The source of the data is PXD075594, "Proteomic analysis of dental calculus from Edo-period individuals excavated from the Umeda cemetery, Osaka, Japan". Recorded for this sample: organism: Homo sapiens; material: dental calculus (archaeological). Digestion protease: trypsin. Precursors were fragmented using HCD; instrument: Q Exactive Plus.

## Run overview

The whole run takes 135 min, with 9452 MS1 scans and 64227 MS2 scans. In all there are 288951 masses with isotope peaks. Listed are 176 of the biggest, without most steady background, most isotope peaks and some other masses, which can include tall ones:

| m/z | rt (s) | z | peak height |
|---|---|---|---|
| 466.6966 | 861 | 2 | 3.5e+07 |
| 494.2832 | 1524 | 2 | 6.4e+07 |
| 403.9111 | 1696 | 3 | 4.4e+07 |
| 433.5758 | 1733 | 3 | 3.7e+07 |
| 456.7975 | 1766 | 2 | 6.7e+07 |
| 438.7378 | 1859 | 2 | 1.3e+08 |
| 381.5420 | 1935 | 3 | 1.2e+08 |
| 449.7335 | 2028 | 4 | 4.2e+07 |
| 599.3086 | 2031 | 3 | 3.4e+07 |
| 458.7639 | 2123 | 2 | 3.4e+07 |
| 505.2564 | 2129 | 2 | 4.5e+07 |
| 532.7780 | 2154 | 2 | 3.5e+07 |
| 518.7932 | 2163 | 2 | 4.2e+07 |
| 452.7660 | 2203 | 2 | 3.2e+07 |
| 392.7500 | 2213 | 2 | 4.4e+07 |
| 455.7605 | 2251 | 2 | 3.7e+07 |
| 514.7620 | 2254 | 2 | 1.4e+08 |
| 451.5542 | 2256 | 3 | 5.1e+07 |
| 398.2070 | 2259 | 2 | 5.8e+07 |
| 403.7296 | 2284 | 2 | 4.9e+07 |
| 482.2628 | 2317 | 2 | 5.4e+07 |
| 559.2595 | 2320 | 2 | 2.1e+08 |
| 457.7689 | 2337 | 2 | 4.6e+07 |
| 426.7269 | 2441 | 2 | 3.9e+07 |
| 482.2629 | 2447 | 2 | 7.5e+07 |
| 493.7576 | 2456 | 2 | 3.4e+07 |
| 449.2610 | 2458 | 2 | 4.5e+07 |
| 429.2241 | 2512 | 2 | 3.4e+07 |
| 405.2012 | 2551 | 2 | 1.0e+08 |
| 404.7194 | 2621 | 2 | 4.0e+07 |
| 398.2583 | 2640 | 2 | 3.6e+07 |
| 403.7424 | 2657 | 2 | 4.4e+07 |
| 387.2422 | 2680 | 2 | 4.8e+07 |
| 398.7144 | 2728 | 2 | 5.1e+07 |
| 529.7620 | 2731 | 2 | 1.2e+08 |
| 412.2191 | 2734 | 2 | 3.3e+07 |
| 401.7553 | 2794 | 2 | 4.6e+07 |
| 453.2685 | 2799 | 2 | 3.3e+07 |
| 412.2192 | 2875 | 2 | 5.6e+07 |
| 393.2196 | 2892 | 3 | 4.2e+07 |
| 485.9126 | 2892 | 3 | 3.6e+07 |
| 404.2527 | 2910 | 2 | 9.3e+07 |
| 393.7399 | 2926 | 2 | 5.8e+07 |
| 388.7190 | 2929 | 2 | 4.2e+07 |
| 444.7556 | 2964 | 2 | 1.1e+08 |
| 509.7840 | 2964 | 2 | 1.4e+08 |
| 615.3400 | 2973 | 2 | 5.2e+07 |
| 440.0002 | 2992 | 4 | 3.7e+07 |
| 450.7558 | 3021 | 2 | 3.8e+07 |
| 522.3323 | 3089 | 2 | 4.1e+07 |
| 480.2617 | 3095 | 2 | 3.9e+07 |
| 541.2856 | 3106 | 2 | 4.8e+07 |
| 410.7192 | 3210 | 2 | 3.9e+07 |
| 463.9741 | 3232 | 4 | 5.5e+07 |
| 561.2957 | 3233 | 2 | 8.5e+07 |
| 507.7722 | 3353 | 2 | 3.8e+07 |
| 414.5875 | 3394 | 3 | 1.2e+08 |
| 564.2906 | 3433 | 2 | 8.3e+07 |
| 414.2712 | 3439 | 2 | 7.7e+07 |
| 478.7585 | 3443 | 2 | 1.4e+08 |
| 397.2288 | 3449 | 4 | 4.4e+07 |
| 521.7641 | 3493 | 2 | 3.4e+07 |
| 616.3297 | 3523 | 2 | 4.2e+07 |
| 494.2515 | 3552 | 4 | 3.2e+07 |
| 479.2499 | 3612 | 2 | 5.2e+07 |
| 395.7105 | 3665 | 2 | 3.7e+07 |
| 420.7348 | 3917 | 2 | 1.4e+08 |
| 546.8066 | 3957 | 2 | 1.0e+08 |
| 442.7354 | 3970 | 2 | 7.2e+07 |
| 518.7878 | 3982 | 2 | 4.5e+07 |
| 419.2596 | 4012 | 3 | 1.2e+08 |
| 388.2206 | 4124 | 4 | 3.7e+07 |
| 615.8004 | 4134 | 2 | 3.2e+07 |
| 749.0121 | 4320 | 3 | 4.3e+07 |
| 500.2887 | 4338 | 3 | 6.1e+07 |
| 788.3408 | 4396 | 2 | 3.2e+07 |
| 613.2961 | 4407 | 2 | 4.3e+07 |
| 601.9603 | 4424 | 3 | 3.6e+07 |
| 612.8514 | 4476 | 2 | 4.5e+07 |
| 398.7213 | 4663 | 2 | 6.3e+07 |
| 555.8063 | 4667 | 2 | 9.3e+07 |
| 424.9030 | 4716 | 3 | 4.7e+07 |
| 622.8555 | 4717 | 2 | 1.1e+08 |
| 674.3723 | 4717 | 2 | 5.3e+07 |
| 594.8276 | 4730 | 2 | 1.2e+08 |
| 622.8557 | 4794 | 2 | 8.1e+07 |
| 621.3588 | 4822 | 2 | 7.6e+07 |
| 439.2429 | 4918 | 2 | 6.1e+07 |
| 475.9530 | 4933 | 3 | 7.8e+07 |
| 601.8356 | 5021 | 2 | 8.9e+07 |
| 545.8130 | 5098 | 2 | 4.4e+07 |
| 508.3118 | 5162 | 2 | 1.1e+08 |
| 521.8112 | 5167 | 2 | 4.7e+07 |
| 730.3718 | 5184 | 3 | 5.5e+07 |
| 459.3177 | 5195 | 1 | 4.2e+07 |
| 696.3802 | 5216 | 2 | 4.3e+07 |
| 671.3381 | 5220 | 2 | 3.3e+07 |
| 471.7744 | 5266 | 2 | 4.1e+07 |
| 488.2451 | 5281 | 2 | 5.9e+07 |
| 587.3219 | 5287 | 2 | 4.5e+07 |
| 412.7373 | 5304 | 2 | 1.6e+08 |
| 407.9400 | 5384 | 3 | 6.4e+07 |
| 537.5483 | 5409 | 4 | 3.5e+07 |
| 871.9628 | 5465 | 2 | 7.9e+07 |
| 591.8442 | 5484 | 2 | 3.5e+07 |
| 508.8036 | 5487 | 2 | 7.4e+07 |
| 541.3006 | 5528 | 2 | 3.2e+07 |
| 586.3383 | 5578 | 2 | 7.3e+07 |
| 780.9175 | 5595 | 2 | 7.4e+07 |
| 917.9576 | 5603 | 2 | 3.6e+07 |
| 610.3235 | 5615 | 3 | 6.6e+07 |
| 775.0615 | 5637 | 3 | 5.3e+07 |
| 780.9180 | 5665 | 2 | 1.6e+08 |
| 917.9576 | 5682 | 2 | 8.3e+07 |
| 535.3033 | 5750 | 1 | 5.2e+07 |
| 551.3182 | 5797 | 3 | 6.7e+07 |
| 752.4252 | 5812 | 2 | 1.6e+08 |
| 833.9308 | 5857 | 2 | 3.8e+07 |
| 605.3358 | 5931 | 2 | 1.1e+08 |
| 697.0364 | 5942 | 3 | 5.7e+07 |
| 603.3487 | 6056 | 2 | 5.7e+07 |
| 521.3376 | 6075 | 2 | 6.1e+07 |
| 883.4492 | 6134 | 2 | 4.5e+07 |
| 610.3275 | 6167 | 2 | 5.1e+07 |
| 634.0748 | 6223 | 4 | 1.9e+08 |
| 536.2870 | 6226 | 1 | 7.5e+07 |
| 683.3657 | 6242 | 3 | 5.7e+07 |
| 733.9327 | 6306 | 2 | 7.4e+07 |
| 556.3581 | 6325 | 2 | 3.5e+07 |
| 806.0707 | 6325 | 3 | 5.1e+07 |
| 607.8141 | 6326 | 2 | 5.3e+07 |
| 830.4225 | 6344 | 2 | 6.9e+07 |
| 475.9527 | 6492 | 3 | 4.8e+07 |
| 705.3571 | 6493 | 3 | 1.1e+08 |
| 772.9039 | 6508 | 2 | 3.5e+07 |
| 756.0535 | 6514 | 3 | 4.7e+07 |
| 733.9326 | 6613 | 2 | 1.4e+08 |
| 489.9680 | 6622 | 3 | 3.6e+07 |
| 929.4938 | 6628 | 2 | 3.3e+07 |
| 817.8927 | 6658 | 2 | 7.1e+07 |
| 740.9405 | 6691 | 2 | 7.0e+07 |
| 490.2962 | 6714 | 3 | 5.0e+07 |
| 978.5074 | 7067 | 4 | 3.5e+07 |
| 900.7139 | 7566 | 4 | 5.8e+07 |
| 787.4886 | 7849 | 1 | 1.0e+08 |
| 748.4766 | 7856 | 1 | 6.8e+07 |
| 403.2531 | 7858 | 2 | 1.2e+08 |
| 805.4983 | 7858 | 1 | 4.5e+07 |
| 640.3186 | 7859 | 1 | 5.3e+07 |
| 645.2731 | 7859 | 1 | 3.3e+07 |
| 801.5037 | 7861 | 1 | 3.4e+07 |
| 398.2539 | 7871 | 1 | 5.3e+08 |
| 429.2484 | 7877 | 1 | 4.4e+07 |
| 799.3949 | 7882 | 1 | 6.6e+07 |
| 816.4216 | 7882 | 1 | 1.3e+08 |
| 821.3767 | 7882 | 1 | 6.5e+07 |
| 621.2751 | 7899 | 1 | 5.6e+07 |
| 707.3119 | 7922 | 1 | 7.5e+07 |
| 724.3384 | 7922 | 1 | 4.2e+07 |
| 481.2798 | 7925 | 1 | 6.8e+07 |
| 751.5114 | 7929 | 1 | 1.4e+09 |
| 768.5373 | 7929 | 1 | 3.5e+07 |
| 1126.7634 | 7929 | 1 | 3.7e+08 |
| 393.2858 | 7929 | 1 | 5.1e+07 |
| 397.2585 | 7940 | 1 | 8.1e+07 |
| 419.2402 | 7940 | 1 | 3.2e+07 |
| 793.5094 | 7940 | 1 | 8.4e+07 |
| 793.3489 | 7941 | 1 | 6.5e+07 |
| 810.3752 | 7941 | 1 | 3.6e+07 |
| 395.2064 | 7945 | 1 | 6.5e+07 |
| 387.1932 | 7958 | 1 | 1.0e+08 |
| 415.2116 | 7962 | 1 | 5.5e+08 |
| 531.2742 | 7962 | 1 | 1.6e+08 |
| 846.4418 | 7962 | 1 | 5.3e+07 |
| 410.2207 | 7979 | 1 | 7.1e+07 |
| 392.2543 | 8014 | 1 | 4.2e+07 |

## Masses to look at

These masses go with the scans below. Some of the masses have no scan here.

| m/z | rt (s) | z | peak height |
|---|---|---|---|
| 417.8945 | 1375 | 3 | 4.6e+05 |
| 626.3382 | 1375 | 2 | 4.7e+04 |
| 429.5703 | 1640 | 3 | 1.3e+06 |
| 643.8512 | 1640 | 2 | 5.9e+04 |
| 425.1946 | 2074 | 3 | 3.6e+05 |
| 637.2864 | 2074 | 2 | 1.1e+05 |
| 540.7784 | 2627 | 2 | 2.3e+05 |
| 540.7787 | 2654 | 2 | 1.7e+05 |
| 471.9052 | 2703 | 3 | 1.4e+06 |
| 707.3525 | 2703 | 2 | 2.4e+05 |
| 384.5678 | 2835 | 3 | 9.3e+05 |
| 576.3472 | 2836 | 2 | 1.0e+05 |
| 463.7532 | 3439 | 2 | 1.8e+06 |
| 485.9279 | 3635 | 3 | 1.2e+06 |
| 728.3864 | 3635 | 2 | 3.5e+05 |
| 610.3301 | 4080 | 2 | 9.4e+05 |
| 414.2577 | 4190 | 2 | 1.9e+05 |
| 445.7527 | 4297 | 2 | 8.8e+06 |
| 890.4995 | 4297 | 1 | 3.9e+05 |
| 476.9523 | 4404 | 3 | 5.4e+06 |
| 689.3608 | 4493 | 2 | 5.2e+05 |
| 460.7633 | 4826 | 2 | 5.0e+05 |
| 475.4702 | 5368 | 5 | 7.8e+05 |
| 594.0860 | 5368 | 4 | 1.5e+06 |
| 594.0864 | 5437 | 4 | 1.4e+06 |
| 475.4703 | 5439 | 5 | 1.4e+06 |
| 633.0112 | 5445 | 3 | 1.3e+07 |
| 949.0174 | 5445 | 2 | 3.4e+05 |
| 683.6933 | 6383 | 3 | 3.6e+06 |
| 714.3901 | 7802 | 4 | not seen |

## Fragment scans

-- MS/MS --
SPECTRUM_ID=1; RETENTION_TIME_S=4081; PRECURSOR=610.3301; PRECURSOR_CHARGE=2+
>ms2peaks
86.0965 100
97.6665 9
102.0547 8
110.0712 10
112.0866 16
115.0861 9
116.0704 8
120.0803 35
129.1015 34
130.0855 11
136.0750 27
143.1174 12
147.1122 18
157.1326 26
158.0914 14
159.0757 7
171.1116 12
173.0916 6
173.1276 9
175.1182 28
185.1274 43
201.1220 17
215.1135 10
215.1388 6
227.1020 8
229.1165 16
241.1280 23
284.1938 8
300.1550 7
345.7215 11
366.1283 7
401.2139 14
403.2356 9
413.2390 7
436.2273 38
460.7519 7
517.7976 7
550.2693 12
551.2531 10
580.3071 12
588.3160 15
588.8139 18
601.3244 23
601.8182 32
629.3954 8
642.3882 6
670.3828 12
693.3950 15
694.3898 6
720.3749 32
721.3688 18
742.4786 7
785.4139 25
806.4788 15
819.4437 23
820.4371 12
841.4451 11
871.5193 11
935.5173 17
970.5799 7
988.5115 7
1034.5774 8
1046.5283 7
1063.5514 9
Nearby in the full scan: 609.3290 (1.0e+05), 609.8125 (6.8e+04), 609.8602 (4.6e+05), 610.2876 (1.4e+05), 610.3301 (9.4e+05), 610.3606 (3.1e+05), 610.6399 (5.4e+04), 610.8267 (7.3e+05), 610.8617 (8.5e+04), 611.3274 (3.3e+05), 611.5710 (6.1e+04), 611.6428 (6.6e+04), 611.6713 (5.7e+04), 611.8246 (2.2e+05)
Candidates, best first: {"(ac)-TTRVGINGFGR": "99%"}
What each peak is:
mz,ion
86.0965,L/I immonium
436.2273,y4
120.0803,F immonium
601.8182,parent-NH3^2
720.3749,y7
175.1182,y1
601.3244,parent-H2O^2
819.4437,y8
112.0866,R-NH3 immonium
401.2139,b3
158.0914,y1-NH3
143.1174,internal GI-CO
670.3828,b6
171.1116,internal GI
550.2693,y5
841.4451,b8
215.1135,y2-NH3
116.0704,a1
227.1020,b2-H2O
988.5115,b9
642.3882,a6

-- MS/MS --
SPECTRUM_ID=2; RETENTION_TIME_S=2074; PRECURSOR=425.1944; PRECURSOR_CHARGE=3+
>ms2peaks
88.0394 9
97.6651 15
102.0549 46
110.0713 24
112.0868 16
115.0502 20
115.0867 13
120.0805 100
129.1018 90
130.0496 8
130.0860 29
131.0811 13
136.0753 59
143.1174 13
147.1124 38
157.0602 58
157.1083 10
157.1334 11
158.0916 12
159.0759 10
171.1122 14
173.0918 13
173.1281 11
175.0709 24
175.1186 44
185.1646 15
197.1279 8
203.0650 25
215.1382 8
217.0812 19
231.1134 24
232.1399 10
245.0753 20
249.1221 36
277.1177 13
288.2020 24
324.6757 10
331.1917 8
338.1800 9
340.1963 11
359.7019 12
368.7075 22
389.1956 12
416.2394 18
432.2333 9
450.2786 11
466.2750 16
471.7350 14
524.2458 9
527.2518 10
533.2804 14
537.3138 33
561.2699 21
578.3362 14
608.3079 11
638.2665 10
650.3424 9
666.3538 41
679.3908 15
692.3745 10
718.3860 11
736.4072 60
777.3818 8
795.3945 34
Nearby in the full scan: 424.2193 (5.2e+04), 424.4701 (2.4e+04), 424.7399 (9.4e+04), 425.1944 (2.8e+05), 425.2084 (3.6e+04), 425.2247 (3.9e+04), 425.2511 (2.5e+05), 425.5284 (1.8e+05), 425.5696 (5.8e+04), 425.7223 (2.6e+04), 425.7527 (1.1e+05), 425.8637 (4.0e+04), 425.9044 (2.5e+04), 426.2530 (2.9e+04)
Candidates, best first: {"SDEFEEAYRK": "99%"}
What each peak is:
mz,ion
120.0805,F immonium
129.1018,y1-H2O
136.0753,Y immonium
102.0549,E immonium
666.3538,y5
147.1124,y1
795.3945,y6
537.3138,y4
130.0860,y1-NH3
203.0650,b2
175.0709,a2
466.2750,y3
112.0868,R-NH3 immonium
471.7350,y7^2
389.1956,y6-H2O^2
527.2518,y8-H2O^2
324.6757,y5-H2O^2
88.0394,D immonium
777.3818,y6-H2O

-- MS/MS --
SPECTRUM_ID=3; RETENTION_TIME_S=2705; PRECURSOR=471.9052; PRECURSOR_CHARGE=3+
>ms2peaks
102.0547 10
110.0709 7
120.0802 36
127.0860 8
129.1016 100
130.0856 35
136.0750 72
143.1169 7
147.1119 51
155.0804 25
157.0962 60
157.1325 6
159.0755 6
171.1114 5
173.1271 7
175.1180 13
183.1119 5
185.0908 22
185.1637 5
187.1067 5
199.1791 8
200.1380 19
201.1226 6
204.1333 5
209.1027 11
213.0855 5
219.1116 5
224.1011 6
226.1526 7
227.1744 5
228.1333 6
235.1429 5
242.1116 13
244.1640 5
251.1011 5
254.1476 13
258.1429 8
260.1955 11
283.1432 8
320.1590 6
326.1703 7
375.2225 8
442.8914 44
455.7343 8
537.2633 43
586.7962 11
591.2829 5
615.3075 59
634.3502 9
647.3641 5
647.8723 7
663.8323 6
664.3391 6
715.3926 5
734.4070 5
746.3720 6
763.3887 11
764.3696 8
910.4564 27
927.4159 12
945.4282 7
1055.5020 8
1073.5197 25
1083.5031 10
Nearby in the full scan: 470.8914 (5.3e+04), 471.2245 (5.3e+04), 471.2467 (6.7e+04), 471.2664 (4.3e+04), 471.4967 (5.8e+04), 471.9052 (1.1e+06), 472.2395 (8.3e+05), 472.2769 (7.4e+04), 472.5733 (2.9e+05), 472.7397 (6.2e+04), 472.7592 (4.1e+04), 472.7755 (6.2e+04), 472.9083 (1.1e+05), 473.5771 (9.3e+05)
Candidates, best first: {"SPGVYFERTTEK": "99%"}
What each peak is:
mz,ion
129.1016,y1-H2O
136.0750,Y immonium
157.0962,a2
615.3075,y10^2
147.1119,y1
442.8914,y11^3
537.2633,y8^2
120.0802,F immonium
130.0856,y1-NH3
910.4564,y7
1073.5197,y8
155.0804,internal PG
185.0908,b2
254.1476,internal PGV
242.1116,b3
763.3887,y6
586.7962,y9^2
102.0547,E immonium
634.3502,y5
1055.5020,y8-H2O
455.7343,y7^2
127.0860,internal PG-CO
258.1429,y2-H2O
224.1011,b3-H2O
664.3391,y11^2 M+1
663.8323,y11^2
320.1590,internal GVY

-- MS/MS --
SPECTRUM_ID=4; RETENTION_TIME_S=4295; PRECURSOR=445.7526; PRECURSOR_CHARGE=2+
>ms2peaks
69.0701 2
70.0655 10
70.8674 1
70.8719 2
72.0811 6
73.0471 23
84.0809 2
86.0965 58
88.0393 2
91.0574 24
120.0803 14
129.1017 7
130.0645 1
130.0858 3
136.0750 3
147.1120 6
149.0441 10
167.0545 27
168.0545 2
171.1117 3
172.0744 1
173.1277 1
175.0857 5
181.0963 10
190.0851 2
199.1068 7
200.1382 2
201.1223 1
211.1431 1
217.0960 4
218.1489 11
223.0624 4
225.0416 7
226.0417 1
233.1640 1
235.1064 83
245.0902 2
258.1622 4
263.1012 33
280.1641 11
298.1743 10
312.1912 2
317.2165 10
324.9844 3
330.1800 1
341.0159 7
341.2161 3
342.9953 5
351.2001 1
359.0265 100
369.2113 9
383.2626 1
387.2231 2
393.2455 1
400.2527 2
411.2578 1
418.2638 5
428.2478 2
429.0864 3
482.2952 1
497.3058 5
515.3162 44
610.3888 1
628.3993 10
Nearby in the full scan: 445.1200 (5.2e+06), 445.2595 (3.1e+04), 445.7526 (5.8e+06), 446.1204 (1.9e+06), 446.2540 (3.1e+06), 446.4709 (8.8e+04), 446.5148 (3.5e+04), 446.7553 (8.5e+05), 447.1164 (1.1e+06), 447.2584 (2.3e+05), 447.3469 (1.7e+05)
Candidates, best first: {"DFIPTVAK": "99%"}
What each peak is:
mz,ion
235.1064,a2
86.0965,L/I immonium
515.3162,y5
263.1012,b2
120.0803,F immonium
218.1489,y2
280.1641,internal PTV-H2O
628.3993,y6
298.1743,internal PTV
70.0655,P immonium
317.2165,y3
181.0963,internal PT-H2O
369.2113,internal PTVA
199.1068,internal PT
129.1017,y1-H2O
72.0811,V immonium
147.1120,y1
418.2638,y4
497.3058,y5-H2O
258.1622,y5^2
171.1117,internal VA
130.0858,y1-NH3
84.0809,K-NH3 immonium
200.1382,y2-H2O
88.0393,a1
400.2527,y4-H2O
245.0902,b2-H2O
312.1912,internal IPT
201.1223,y2-NH3
211.1431,internal IP
610.3888,y6-H2O
411.2578,internal IPTV

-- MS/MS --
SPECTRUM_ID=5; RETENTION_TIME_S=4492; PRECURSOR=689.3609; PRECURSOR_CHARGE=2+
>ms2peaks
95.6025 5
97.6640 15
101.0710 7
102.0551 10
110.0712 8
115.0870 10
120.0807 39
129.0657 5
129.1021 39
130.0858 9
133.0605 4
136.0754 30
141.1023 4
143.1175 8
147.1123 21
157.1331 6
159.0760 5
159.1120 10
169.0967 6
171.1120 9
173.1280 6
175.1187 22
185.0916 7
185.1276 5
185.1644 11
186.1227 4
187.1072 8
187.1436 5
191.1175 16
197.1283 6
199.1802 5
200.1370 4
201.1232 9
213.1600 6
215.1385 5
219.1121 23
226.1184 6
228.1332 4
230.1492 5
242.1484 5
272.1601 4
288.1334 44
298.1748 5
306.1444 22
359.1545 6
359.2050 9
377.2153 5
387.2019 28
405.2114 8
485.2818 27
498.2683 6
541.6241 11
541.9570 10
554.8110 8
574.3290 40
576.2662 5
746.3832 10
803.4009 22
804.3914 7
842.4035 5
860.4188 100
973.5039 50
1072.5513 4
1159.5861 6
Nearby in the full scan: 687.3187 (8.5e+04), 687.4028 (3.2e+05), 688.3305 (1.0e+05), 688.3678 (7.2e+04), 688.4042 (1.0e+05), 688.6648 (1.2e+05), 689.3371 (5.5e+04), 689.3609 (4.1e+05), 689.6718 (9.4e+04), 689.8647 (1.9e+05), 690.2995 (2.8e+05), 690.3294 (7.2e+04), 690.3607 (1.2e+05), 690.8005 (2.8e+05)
Candidates, best first: {"AFSVIGGGDSAAAVR": "99%"}
What each peak is:
mz,ion
860.4188,y10
973.5039,y11
288.1334,b3-H2O
574.3290,y6
120.0807,F immonium
387.2019,b4-H2O
219.1121,b2
175.1187,y1
306.1444,b3
803.4009,y9
191.1175,a2
185.1644,internal VI-CO
746.3832,y8
159.1120,internal SV-CO
171.1120,internal IG
143.1175,internal IG-CO
187.1072,internal SV
405.2114,b4
804.3914,b9
213.1600,internal VI
169.0967,internal SV-H2O
377.2153,a4
842.4035,y10-H2O
159.0760,internal SA
242.1484,internal AAV
228.1332,internal IGG

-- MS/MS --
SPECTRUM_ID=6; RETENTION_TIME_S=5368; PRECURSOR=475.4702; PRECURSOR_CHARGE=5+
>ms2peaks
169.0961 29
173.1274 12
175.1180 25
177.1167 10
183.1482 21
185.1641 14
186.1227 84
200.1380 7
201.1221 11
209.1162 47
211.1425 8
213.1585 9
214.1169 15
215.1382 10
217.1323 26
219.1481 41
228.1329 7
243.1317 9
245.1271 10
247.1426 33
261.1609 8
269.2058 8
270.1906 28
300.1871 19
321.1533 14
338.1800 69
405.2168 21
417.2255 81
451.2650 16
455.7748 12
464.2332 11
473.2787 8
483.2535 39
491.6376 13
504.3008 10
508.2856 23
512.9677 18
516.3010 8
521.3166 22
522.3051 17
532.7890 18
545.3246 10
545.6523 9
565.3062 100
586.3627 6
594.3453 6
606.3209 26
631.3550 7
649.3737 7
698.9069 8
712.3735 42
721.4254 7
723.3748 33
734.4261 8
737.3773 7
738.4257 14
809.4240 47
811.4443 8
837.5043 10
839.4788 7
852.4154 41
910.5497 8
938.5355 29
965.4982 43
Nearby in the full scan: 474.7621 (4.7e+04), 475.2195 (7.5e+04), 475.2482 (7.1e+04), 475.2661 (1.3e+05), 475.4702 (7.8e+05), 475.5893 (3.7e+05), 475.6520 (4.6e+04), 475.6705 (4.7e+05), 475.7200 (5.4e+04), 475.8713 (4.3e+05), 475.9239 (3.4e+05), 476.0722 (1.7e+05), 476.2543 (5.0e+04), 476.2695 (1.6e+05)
Candidates, best first: {"RLM(ox)PLTVDRAKPAVPFGGIYR": "99%"}
What each peak is:
mz,ion
565.3062,y5
417.2255,b3
338.1800,y2
809.4240,y7
209.1162,b3^2
712.3735,y6
270.1906,b2
175.1180,y1
508.2856,y4
405.2168,y7^2
522.3051,b14^3
451.2650,y3
321.1533,y2-NH3
649.3737,b11^2
228.1329,internal GGI

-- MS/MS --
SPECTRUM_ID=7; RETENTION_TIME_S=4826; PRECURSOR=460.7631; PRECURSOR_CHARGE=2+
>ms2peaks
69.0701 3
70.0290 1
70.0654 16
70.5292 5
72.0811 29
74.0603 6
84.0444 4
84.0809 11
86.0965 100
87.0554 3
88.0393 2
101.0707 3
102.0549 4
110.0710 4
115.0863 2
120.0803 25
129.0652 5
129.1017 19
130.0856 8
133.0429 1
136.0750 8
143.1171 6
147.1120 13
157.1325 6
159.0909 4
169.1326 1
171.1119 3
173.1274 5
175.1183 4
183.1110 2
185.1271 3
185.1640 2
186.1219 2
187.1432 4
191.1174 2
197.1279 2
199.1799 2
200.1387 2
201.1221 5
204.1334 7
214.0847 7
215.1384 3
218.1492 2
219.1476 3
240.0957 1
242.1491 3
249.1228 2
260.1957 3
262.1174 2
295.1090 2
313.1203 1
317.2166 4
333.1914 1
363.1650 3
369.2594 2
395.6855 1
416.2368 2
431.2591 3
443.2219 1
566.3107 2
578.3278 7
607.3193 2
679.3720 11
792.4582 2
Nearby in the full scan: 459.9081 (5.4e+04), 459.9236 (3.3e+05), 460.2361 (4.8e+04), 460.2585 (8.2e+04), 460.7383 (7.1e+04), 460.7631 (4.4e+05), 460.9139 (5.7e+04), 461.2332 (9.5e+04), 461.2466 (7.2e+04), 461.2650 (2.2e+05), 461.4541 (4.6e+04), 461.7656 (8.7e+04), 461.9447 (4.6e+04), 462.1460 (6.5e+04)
Candidates, best first: {"AGLTFNLGK": "99%"}
What each peak is:
mz,ion
86.0965,L/I immonium
120.0803,F immonium
129.1017,y1-H2O
147.1120,y1
84.0809,K-NH3 immonium
679.3720,y6
130.0856,y1-NH3
578.3278,y5
204.1334,y2
143.1171,internal GL-CO
74.0603,T immonium
129.0652,b2
317.2166,y3
187.1432,internal LT-CO
101.0707,a2
431.2591,y4
242.1491,b3
363.1650,internal TFN
87.0554,N immonium
215.1384,internal LT
171.1119,internal GL
416.2368,y8-H2O^2
186.1219,y2-H2O
249.1228,internal TF
262.1174,internal FN
197.1279,internal LT-H2O
792.4582,y7

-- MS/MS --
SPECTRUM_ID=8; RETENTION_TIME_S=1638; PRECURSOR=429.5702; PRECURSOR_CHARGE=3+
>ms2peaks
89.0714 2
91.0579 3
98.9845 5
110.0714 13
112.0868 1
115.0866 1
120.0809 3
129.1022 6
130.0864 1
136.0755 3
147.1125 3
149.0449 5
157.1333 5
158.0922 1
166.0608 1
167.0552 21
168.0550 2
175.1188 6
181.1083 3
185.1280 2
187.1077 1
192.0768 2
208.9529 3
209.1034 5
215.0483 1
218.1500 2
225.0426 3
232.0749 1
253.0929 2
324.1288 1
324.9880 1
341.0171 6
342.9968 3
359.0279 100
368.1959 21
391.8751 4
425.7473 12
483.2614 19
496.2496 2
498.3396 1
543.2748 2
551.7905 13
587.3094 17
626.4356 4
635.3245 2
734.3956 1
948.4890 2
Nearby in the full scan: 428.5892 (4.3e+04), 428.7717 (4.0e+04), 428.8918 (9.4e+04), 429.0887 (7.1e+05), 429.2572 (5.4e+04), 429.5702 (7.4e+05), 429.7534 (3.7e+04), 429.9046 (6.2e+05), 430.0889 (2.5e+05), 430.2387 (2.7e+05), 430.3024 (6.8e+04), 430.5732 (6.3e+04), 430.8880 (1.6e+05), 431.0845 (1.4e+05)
Candidates, best first: {"IAHDVVRSAYR": "99%"}
What each peak is:
mz,ion
368.1959,y9^3
483.2614,y8^2
587.3094,y10^2
110.0714,H immonium
551.7905,y9^2
425.7473,y7^2
175.1188,y1
157.1333,a2
391.8751,y10^3
136.0755,Y immonium
543.2748,y9-NH3^2
948.4890,y8-NH3
496.2496,y4
185.1280,b2
635.3245,y5-NH3
324.1288,internal AHD
734.3956,y6-NH3
112.0868,R-NH3 immonium
158.0922,y1-NH3

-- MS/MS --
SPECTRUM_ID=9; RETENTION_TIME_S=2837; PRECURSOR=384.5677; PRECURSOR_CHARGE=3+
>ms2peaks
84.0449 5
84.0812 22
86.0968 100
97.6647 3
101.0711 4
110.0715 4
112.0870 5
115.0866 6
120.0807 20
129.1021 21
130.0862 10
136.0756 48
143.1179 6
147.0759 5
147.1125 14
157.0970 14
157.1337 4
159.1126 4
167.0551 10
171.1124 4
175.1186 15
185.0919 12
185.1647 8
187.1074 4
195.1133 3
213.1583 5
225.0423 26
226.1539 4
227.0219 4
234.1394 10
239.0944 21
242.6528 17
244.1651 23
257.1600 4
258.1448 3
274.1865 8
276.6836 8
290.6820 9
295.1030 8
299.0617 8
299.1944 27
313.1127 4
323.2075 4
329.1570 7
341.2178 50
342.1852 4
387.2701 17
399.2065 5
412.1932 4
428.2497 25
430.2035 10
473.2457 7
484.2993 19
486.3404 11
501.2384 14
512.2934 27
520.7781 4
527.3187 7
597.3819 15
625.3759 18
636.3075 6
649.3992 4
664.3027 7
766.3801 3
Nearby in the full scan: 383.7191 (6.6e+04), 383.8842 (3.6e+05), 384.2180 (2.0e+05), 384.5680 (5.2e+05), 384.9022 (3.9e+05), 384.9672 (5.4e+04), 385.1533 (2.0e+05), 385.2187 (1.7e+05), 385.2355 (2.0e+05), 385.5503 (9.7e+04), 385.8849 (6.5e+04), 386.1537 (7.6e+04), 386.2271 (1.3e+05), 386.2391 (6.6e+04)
Candidates, best first: {"GQRGLIVSPPK": "99%"}
What each peak is:
mz,ion
86.0968,L/I immonium
341.2178,y3
512.2934,b5
428.2497,y4
244.1651,y2
84.0812,K-NH3 immonium
129.1021,y1-H2O
484.2993,a5
625.3759,b6
597.3819,a6
147.1125,y1
130.0862,y1-NH3
527.3187,y5
399.2065,b4
84.0449,Q-NH3 immonium
112.0870,R-NH3 immonium
342.1852,b3
226.1539,y2-H2O
101.0711,Q immonium
323.2075,y3-H2O
171.1124,y3^2

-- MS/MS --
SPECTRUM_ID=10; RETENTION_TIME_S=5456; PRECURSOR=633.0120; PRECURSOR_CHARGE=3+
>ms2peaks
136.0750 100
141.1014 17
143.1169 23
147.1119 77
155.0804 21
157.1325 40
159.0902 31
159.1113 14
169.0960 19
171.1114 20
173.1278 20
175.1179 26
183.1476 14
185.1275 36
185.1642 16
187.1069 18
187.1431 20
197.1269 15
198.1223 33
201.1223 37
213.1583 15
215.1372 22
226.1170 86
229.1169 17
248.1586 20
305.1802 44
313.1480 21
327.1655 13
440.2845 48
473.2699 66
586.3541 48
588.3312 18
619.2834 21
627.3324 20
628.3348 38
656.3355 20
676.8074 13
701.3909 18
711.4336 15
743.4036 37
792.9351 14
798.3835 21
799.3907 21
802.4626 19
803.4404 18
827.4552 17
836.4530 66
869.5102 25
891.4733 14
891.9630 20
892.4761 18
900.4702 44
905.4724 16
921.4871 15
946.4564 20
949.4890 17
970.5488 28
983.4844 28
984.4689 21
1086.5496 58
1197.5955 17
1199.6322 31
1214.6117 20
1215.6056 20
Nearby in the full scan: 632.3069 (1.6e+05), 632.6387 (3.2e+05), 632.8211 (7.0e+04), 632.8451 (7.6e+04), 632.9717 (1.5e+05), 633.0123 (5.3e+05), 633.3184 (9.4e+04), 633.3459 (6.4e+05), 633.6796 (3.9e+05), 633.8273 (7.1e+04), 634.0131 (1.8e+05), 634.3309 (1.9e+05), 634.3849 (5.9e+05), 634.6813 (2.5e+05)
Candidates, best first: {"PQSVWIERTVDLPAGTK": "99%"}
What each peak is:
mz,ion
226.1170,b2
147.1119,y1
473.2699,y5
836.4530,y15^2
586.3541,y6
305.1802,y3
743.4036,y13^2
198.1223,a2
159.0902,W immonium
313.1480,b3
656.3355,b11^2
891.9630,y16-NH3^2
248.1586,y2
627.3324,parent-NH3^3
827.4552,y15-H2O^2
891.4733,y16-H2O^2
792.9351,y14^2
327.1655,internal PAGT

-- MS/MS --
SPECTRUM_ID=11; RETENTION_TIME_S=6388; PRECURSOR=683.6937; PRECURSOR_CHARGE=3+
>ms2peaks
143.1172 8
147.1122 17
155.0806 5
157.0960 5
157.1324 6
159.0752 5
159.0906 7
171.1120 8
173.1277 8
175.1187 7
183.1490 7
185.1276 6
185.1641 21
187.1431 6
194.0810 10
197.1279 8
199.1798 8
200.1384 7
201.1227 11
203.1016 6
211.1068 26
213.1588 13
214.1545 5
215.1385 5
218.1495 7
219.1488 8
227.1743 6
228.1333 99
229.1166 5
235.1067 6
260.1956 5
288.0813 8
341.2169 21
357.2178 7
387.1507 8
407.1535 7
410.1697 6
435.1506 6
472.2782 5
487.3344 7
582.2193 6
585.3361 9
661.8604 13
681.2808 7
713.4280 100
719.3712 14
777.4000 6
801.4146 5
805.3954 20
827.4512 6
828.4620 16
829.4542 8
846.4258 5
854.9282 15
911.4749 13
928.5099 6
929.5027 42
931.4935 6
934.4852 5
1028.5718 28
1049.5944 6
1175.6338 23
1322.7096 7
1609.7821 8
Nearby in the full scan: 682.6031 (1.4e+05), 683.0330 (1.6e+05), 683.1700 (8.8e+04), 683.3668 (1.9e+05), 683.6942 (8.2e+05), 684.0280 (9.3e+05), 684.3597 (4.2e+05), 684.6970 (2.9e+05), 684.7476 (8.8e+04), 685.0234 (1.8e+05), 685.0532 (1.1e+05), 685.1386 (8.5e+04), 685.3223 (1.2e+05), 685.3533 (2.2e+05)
Candidates, best first: {"VQIVGDDFFVTN(deam)PERLAK": "50%", "VQLVGDDFFVTN(deam)PERLAK": "50%"}
The I/L forms fit the peaks equally well.
What each peak is for the leading candidate:
mz,ion
713.4280,y6
228.1333,b2
929.5027,y8
1028.5718,y9
211.1068,b2-NH3
1175.6338,y10
185.1641,internal IV-CO
341.2169,b3
805.3954,y14^2
147.1122,y1
828.4620,y7
854.9282,y15^2
719.3712,y12^2
213.1588,internal IV
911.4749,y16^2
661.8604,y11^2
201.1227,y2-NH3
387.1507,internal VGDD
1609.7821,y14
288.0813,internal GDD
218.1495,y2
200.1384,a2
1322.7096,y11
357.2178,y6^2
487.3344,y4
185.1276,internal LA
157.1324,internal LA-CO
435.1506,internal GDDF
410.1697,internal DFF
157.0960,internal VG

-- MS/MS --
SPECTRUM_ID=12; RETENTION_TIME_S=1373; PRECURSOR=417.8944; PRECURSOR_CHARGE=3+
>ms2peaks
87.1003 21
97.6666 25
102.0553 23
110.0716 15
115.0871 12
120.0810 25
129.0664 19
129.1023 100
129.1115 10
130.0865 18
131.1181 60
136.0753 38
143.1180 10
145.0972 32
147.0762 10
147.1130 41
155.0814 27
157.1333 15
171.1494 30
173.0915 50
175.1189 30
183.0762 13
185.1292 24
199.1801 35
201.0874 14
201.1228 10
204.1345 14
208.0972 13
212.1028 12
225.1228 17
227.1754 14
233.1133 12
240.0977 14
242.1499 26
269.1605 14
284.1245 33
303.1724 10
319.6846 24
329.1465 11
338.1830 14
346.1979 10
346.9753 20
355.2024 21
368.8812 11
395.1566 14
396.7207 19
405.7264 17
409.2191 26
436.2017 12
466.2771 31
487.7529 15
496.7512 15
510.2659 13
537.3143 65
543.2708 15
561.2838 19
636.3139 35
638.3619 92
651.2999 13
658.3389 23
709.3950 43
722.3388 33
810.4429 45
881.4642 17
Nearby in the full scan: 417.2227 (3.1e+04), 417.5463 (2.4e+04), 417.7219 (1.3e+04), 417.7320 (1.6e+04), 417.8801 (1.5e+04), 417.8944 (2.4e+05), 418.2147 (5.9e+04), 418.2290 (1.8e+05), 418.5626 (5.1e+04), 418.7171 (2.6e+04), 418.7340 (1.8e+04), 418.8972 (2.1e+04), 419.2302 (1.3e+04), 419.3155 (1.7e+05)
Candidates, best first: {"LQEATATAYRK": "99%"}
What each peak is:
mz,ion
129.1023,y1-H2O
638.3619,y5
537.3143,y4
810.4429,y7
709.3950,y6
147.1130,y1
136.0753,Y immonium
466.2771,y3
242.1499,b2
319.6846,y5^2
102.0553,E immonium
355.2024,y6^2
396.7207,y7-H2O^2
561.2838,y10-NH3^2
130.0865,y1-NH3
405.7264,y7^2
225.1228,b2-NH3
269.1605,y4^2
329.1465,internal QEA
346.1979,y6-H2O^2

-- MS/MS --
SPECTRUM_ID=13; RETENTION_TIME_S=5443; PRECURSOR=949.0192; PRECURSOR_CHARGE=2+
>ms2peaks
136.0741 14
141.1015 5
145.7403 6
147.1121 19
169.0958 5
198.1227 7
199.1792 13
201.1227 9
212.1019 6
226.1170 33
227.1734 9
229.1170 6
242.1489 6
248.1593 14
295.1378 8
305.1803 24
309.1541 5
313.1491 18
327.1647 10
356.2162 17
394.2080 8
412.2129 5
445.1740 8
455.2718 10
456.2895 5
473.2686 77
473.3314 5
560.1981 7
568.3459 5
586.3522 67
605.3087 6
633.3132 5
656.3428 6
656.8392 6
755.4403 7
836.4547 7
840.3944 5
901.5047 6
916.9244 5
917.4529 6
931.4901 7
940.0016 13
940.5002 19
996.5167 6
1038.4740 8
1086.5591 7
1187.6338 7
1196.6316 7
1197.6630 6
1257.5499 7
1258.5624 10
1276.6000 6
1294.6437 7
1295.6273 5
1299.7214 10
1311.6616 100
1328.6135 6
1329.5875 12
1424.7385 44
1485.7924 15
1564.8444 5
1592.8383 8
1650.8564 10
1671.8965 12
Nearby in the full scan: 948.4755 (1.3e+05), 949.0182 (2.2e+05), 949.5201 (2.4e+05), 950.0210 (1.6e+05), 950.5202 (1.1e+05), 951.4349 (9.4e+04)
The same neutral mass as scan 10, at another charge and at about the same time. The peaks in common include that scan's b2, b3, y1, y2, y3, y5, y6 and y15^2.
Candidates, best first: {"PQSVWIERTVDLPAGTK": "90%"}
What each peak is:
mz,ion
1311.6616,b11
473.2686,y5
586.3522,y6
1424.7385,b12
226.1170,b2
305.1803,y3
940.5002,parent-NH3^2
147.1121,y1
313.1491,b3
1485.7924,y13
248.1593,y2
940.0016,parent-H2O^2
1671.8965,y15
1299.7214,y12
327.1647,internal PAGT
201.1227,internal TV
394.2080,b4-H2O
1592.8383,b14
295.1378,b3-H2O
1196.6316,b10
836.4547,y15^2
198.1227,a2
1294.6437,b11-NH3
996.5167,b8
229.1170,internal DL
412.2129,b4
169.0958,internal PA
1564.8444,a14
141.1015,internal PA-CO
568.3459,y6-H2O

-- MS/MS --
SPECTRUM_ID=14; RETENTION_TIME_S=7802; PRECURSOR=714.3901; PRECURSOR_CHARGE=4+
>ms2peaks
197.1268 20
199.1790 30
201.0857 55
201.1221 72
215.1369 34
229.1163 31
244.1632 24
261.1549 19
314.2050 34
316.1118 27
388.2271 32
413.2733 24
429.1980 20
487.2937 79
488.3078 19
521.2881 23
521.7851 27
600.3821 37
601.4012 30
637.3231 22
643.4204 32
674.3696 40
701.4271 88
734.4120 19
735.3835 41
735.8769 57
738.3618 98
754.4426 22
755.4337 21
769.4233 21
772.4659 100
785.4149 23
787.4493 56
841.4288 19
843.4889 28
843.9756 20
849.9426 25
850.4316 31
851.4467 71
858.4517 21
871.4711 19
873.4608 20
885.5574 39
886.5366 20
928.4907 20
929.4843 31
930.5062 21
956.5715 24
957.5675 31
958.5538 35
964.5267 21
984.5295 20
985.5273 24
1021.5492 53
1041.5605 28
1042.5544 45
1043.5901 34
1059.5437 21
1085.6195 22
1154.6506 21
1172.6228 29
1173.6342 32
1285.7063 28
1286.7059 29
Candidates, best first: {"VMQ(deam)TGKPLAIIAEDVEAEALATLVVNR with an M+2 precursor": "65%", "VMQTGKPLAIIAEDVEAEALATLVVNR with an M+3 precursor": "25%"}
The 1 Da shift has two readings: isotope or deamidation.
What each peak is for the leading candidate:
mz,ion
772.4659,y7
701.4271,y6
487.2937,y4
885.5574,y8
600.3821,y5
314.2050,internal TLV
388.2271,y3
850.4316,y16^2
957.5675,y9 M+1
1286.7059,y12 M+1
1285.7063,y12
316.1118,internal AED
413.2733,internal TLVV
956.5715,y9
754.4426,y7-H2O
1085.6195,y10
755.4337,y7-NH3
429.1980,internal IAED
841.4288,y16-H2O^2

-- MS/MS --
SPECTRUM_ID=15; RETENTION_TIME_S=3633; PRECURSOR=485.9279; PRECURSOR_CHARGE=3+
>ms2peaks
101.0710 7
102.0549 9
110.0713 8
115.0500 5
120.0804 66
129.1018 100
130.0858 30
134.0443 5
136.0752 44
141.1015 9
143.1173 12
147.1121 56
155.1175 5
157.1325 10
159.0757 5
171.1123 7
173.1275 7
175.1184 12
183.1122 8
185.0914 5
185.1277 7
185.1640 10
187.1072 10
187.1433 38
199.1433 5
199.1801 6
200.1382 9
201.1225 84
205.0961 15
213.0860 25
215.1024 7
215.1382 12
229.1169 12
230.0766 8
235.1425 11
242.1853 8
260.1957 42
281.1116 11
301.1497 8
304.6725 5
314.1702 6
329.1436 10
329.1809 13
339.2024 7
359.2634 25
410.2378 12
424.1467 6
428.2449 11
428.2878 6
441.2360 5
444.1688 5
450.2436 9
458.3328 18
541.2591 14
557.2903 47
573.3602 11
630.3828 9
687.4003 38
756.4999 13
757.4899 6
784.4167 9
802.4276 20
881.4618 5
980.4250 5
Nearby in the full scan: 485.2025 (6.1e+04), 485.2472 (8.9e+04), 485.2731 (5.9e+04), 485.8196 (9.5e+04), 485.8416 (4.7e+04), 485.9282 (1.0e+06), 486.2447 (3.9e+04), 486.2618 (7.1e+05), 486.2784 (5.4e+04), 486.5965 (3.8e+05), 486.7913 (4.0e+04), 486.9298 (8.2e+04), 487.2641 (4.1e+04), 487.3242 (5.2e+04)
Candidates, best first: {"N(deam)LKAQ(deam)PDGGDVVLK": "98%"}
What each peak is:
mz,ion
129.1018,y1-H2O
201.1225,a2
147.1121,y1
557.2903,b5
260.1957,y2
687.4003,y7
130.0858,y1-NH3
213.0860,internal PD
359.2634,y3
802.4276,y8
458.3328,y4
329.1809,internal KAQ(deam)
410.2378,b4-H2O
229.1169,b2
428.2449,b4
573.3602,y5
329.1436,internal GGDV
187.1072,internal DV-CO
630.3828,y6
450.2436,y9^2
200.1382,internal KA
784.4167,y8-H2O
242.1853,y2-H2O
230.0766,internal DGG
339.2024,b3-H2O
215.1024,internal DV
314.1702,internal DVV
980.4250,b10-H2O
881.4618,y9-H2O
115.0500,internal GG
199.1433,internal VV
185.0914,internal PD-CO
441.2360,y9-H2O^2

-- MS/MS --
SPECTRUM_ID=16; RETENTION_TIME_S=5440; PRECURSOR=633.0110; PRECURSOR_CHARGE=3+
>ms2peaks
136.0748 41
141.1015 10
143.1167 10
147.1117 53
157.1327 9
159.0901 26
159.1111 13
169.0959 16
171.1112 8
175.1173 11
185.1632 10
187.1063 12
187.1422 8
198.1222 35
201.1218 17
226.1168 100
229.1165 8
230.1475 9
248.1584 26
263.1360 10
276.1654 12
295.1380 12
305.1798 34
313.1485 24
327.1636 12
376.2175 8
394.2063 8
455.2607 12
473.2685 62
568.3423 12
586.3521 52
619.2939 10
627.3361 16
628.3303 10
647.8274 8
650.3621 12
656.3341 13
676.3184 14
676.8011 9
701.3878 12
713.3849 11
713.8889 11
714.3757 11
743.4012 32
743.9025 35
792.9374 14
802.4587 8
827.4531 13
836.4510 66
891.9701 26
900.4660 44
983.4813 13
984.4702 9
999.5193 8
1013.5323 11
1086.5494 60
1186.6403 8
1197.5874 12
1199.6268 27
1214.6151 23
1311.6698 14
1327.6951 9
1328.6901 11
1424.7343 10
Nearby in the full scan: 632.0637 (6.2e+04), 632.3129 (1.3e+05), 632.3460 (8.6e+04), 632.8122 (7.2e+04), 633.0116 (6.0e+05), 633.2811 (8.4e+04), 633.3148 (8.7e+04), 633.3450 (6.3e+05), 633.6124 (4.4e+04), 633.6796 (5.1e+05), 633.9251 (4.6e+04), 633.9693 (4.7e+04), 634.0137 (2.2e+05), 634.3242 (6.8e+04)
Same precursor as scan 10 and at about the same time. Shared peaks include scan 10's y1, y2, y3, y5, y6, y13^2, y14^2 and y15^2.
Candidates, best first: {"PQSVWIERTVDLPAGTK": "99%"}
What each peak is:
mz,ion
226.1168,b2
836.4510,y15^2
473.2685,y5
147.1117,y1
586.3521,y6
198.1222,a2
743.9025,y13^2 M+1
305.1798,y3
743.4012,y13^2
891.9701,y16-NH3^2
248.1584,y2
159.0901,W immonium
313.1485,b3
201.1218,internal TV
169.0959,internal PA
627.3361,parent-NH3^3
792.9374,y14^2
1311.6698,b11
159.1111,internal SV-CO
656.3341,b11^2
827.4531,y15-H2O^2
650.3621,y12^2
295.1380,b3-H2O
455.2607,y5-H2O
187.1063,internal SV
327.1636,internal PAGT
568.3423,y6-H2O
1424.7343,b12
141.1015,internal PA-CO
230.1475,y2-H2O
1186.6403,y11
394.2063,b4-H2O
229.1165,internal DL
376.2175,y4

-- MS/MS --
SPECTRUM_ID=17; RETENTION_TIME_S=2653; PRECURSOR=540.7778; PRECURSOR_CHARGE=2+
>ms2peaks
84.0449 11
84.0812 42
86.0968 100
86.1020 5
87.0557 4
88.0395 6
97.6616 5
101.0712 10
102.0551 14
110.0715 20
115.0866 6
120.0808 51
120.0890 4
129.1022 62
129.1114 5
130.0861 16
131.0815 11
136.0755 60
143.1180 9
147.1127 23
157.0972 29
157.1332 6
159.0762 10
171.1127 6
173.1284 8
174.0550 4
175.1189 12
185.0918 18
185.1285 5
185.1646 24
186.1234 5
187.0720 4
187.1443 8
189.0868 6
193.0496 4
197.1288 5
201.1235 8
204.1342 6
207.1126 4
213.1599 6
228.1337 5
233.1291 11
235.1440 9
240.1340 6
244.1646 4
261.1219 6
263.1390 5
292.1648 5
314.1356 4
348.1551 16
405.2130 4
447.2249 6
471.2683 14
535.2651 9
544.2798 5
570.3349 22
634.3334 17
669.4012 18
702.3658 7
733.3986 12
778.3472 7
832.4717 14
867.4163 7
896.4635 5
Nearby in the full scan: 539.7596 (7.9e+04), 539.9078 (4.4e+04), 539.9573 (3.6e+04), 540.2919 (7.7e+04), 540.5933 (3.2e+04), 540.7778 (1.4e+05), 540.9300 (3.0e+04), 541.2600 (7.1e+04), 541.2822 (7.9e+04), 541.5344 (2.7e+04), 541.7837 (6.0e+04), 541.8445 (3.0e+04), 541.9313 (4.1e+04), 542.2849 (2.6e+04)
Candidates, best first: {"SPYVVVNM(ox)R": "70%", "something else": "30%"}
What each peak is:
mz,ion
136.0755,Y immonium
157.0972,a2
570.3349,y5-CH4SO
185.0918,b2
669.4012,y6-CH4SO
634.3334,y5
348.1551,b3
471.2683,y4-CH4SO
832.4717,y7-CH4SO
175.1189,y1
733.3986,y6
535.2651,y4
447.2249,b4
896.4635,y7
87.0557,N immonium

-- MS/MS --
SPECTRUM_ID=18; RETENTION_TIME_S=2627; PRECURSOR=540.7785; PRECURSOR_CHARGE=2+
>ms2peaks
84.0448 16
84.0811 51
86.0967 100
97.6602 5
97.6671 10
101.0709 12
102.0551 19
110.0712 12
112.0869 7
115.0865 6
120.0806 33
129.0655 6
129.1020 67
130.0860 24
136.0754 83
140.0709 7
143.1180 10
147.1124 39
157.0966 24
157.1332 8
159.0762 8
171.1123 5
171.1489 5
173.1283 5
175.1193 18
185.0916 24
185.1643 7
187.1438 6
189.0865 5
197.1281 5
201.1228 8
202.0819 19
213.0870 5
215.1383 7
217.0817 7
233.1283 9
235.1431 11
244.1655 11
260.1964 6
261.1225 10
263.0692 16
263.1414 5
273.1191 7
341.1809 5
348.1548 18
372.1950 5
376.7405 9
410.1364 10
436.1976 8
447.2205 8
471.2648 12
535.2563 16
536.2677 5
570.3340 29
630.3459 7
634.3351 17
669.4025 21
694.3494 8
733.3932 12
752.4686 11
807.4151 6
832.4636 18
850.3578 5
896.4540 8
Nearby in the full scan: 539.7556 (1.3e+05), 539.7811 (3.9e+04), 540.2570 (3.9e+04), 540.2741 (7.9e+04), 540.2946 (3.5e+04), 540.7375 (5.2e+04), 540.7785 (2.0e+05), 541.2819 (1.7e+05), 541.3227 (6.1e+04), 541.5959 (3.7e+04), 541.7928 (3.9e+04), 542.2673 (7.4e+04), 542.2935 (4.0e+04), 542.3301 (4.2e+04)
Candidates, best first: {"SPYVVVNM(ox)R": "99%"}
What each peak is:
mz,ion
136.0754,Y immonium
570.3340,y5-CH4SO
185.0916,b2
157.0966,a2
669.4025,y6-CH4SO
175.1193,y1
348.1548,b3
832.4636,y7-CH4SO
634.3351,y5
535.2563,y4
733.3932,y6
471.2648,y4-CH4SO
436.1976,y3
447.2205,b4
896.4540,y7
112.0869,R-NH3 immonium
372.1950,y3-CH4SO

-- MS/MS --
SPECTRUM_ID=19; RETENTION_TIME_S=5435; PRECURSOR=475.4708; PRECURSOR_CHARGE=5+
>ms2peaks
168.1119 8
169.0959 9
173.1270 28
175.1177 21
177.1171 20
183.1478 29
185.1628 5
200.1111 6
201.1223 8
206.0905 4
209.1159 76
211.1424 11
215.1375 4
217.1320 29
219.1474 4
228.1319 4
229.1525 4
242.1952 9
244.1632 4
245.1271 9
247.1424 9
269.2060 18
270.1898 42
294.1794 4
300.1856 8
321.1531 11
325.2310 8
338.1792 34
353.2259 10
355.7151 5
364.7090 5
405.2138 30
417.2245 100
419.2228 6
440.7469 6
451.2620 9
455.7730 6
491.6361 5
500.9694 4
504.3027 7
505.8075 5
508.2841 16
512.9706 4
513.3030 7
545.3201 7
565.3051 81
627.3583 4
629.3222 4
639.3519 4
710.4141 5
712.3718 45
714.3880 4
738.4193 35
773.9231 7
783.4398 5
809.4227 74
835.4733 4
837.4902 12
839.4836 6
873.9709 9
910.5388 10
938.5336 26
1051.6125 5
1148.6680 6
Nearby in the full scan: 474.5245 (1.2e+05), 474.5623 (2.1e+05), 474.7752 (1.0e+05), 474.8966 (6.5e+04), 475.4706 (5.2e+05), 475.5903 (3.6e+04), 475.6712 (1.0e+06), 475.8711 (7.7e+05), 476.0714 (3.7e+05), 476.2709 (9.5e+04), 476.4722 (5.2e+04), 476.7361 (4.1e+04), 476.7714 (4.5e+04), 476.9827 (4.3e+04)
Same precursor as scan 6. Shared peaks include scan 6's y1, y2, y3, y4, y5, y6, y7 and y7^2.
Candidates, best first: {"RLM(ox)PLTVDRAKPAVPFGGIYR": "99%"}
What each peak is:
mz,ion
417.2245,b3
565.3051,y5
209.1159,b3^2
809.4227,y7
712.3718,y6
270.1898,b2
338.1792,y2
405.2138,y7^2
183.1478,internal PL-CO
217.1320,internal PF-CO
173.1270,internal TV-CO
175.1177,y1
508.2841,y4
211.1424,internal PL
321.1531,y2-NH3
353.2259,b3-CH4SO
245.1271,internal PF
169.0959,internal PA
451.2620,y3
242.1952,a2
873.9709,y16^2
201.1223,internal TV
773.9231,y14^2
200.1111,b3-H2O^2
364.7090,b6^2
215.1375,internal LT
627.3583,b5
228.1319,internal GGI

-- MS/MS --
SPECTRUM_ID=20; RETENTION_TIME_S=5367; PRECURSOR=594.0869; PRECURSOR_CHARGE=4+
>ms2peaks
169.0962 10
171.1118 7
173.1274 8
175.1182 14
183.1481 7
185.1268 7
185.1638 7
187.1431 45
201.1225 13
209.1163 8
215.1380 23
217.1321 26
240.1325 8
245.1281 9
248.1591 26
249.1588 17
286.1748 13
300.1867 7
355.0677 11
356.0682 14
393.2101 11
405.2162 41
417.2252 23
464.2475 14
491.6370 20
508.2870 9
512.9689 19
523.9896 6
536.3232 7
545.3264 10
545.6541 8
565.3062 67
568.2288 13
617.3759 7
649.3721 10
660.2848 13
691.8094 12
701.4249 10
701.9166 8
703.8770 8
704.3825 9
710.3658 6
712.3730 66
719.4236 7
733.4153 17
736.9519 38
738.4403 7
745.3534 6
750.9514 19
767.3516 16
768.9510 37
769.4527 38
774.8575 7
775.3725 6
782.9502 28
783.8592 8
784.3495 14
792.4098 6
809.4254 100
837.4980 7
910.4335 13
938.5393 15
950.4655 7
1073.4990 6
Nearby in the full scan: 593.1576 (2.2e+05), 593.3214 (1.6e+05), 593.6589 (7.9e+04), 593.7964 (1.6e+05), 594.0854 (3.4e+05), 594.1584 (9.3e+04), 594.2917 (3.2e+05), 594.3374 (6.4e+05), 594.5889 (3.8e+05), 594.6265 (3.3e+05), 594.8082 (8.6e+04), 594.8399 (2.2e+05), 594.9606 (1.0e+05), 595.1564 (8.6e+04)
The same neutral mass as scan 19, at another charge. Shared peaks include scan 19's b3, b3^2, y1, y4, y5, y6, y7 and y7^2.
Candidates, best first: {"RLM(ox)PLTVDRAKPAVPFGGIYR": "90%"}
What each peak is:
mz,ion
809.4254,y7
565.3062,y5
712.3730,y6
405.2162,y7^2
782.9502,b14^2
417.2252,b3
733.4153,b13^2
175.1182,y1
649.3721,b11^2
508.2870,y4
209.1163,b3^2

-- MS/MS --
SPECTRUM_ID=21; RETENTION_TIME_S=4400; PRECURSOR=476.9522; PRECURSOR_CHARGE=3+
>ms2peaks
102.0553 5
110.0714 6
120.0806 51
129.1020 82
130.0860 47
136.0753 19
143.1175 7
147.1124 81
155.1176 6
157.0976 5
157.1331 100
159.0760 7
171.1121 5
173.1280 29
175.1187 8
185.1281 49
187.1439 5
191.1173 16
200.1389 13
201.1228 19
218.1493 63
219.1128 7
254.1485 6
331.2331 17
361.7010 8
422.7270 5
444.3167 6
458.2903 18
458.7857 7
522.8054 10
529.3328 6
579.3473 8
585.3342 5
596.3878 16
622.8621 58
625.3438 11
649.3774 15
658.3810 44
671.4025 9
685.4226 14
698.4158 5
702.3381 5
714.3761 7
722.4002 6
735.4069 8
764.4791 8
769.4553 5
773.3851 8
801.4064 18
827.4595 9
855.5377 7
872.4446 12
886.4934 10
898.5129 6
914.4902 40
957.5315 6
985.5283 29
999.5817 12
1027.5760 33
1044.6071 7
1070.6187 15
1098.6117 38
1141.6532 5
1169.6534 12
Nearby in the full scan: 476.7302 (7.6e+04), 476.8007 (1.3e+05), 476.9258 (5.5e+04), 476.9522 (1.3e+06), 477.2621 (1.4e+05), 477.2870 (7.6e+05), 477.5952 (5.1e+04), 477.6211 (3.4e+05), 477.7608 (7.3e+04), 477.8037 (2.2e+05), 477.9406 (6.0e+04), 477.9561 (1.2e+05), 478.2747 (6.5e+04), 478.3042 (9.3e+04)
Candidates, best first: {"LASLESREVLLAK": "99%"}
What each peak is:
mz,ion
157.1331,a2
129.1020,y1-H2O
147.1124,y1
218.1493,y2
622.8621,y11^2
185.1281,b2
130.0860,y1-NH3
658.3810,y12^2
1098.6117,b10
1027.5760,y9-NH3
985.5283,b9
201.1228,y2-NH3
331.2331,y3
1070.6187,a10
649.3774,y12-H2O^2
200.1389,y2-H2O
522.8054,y9^2
579.3473,y10^2
159.0760,internal AS
1044.6071,y9
957.5315,a9
444.3167,y4
254.1485,b3-H2O
102.0553,E immonium

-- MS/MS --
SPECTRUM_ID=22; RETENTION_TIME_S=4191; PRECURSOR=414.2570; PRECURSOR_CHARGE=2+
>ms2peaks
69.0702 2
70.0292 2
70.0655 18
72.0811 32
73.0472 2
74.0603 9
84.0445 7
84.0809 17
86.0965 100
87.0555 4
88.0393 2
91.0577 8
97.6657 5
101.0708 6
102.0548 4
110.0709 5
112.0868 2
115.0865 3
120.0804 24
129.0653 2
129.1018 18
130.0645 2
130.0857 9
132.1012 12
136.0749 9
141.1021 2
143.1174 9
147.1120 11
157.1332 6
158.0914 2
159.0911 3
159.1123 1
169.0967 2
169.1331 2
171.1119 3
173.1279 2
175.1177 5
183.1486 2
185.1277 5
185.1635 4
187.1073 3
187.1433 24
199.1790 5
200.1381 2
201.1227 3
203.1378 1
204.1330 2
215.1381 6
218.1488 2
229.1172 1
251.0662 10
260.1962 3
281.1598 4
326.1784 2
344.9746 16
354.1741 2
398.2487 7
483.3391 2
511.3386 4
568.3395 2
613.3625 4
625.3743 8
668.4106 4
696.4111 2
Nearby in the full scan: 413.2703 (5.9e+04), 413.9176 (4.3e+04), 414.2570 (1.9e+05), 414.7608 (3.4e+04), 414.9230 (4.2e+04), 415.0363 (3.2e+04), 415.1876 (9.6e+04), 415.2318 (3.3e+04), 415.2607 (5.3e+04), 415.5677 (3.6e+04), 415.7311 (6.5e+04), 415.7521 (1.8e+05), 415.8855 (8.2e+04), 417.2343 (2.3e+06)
Candidates, best first: {"RQLLNAI": "45%", "something else": "55%"}
What each peak is:
mz,ion
86.0965,L/I immonium
132.1012,y1
625.3743,b5
398.2487,b3
84.0445,Q-NH3 immonium
101.0708,Q immonium
185.1277,y2-H2O
87.0555,N immonium
112.0868,R-NH3 immonium
696.4111,b6
203.1378,y2

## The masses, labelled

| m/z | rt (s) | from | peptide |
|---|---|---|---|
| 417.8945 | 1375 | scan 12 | LQEATATAYRK |
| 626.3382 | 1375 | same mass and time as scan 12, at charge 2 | LQEATATAYRK |
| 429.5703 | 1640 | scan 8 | IAHDVVRSAYR |
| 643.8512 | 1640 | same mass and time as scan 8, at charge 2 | IAHDVVRSAYR |
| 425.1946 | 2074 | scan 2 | SDEFEEAYRK |
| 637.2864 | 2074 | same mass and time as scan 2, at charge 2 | SDEFEEAYRK |
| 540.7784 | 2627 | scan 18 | SPYVVVNM(ox)R |
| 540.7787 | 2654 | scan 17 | SPYVVVNM(ox)R (uncertain) |
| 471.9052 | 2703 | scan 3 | SPGVYFERTTEK |
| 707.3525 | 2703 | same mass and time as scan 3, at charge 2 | SPGVYFERTTEK |
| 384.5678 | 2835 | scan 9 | GQRGLIVSPPK |
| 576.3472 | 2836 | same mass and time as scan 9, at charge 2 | GQRGLIVSPPK |
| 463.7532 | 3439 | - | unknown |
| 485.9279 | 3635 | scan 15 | N(deam)LKAQ(deam)PDGGDVVLK |
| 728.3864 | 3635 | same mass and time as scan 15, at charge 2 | N(deam)LKAQ(deam)PDGGDVVLK |
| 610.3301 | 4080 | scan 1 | (ac)-TTRVGINGFGR |
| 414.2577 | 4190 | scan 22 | RQLLNAI (only a guess) |
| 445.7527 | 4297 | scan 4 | DFIPTVAK |
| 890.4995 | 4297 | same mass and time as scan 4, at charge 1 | DFIPTVAK |
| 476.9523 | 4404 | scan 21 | LASLESREVLLAK |
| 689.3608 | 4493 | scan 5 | AFSVIGGGDSAAAVR |
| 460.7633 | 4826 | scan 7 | AGLTFNLGK |
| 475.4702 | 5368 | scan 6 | RLM(ox)PLTVDRAKPAVPFGGIYR |
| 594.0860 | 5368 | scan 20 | RLM(ox)PLTVDRAKPAVPFGGIYR |
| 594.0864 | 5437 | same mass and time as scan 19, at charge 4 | RLM(ox)PLTVDRAKPAVPFGGIYR |
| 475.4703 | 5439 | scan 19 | RLM(ox)PLTVDRAKPAVPFGGIYR |
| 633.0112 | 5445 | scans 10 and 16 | PQSVWIERTVDLPAGTK |
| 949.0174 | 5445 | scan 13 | PQSVWIERTVDLPAGTK |
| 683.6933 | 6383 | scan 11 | VQIVGDDFFVTN(deam)PERLAK (I or L uncertain) |
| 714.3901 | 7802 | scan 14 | VMQ(deam)TGKPLAIIAEDVEAEALATLVVNR with an M+2 precursor (uncertain) |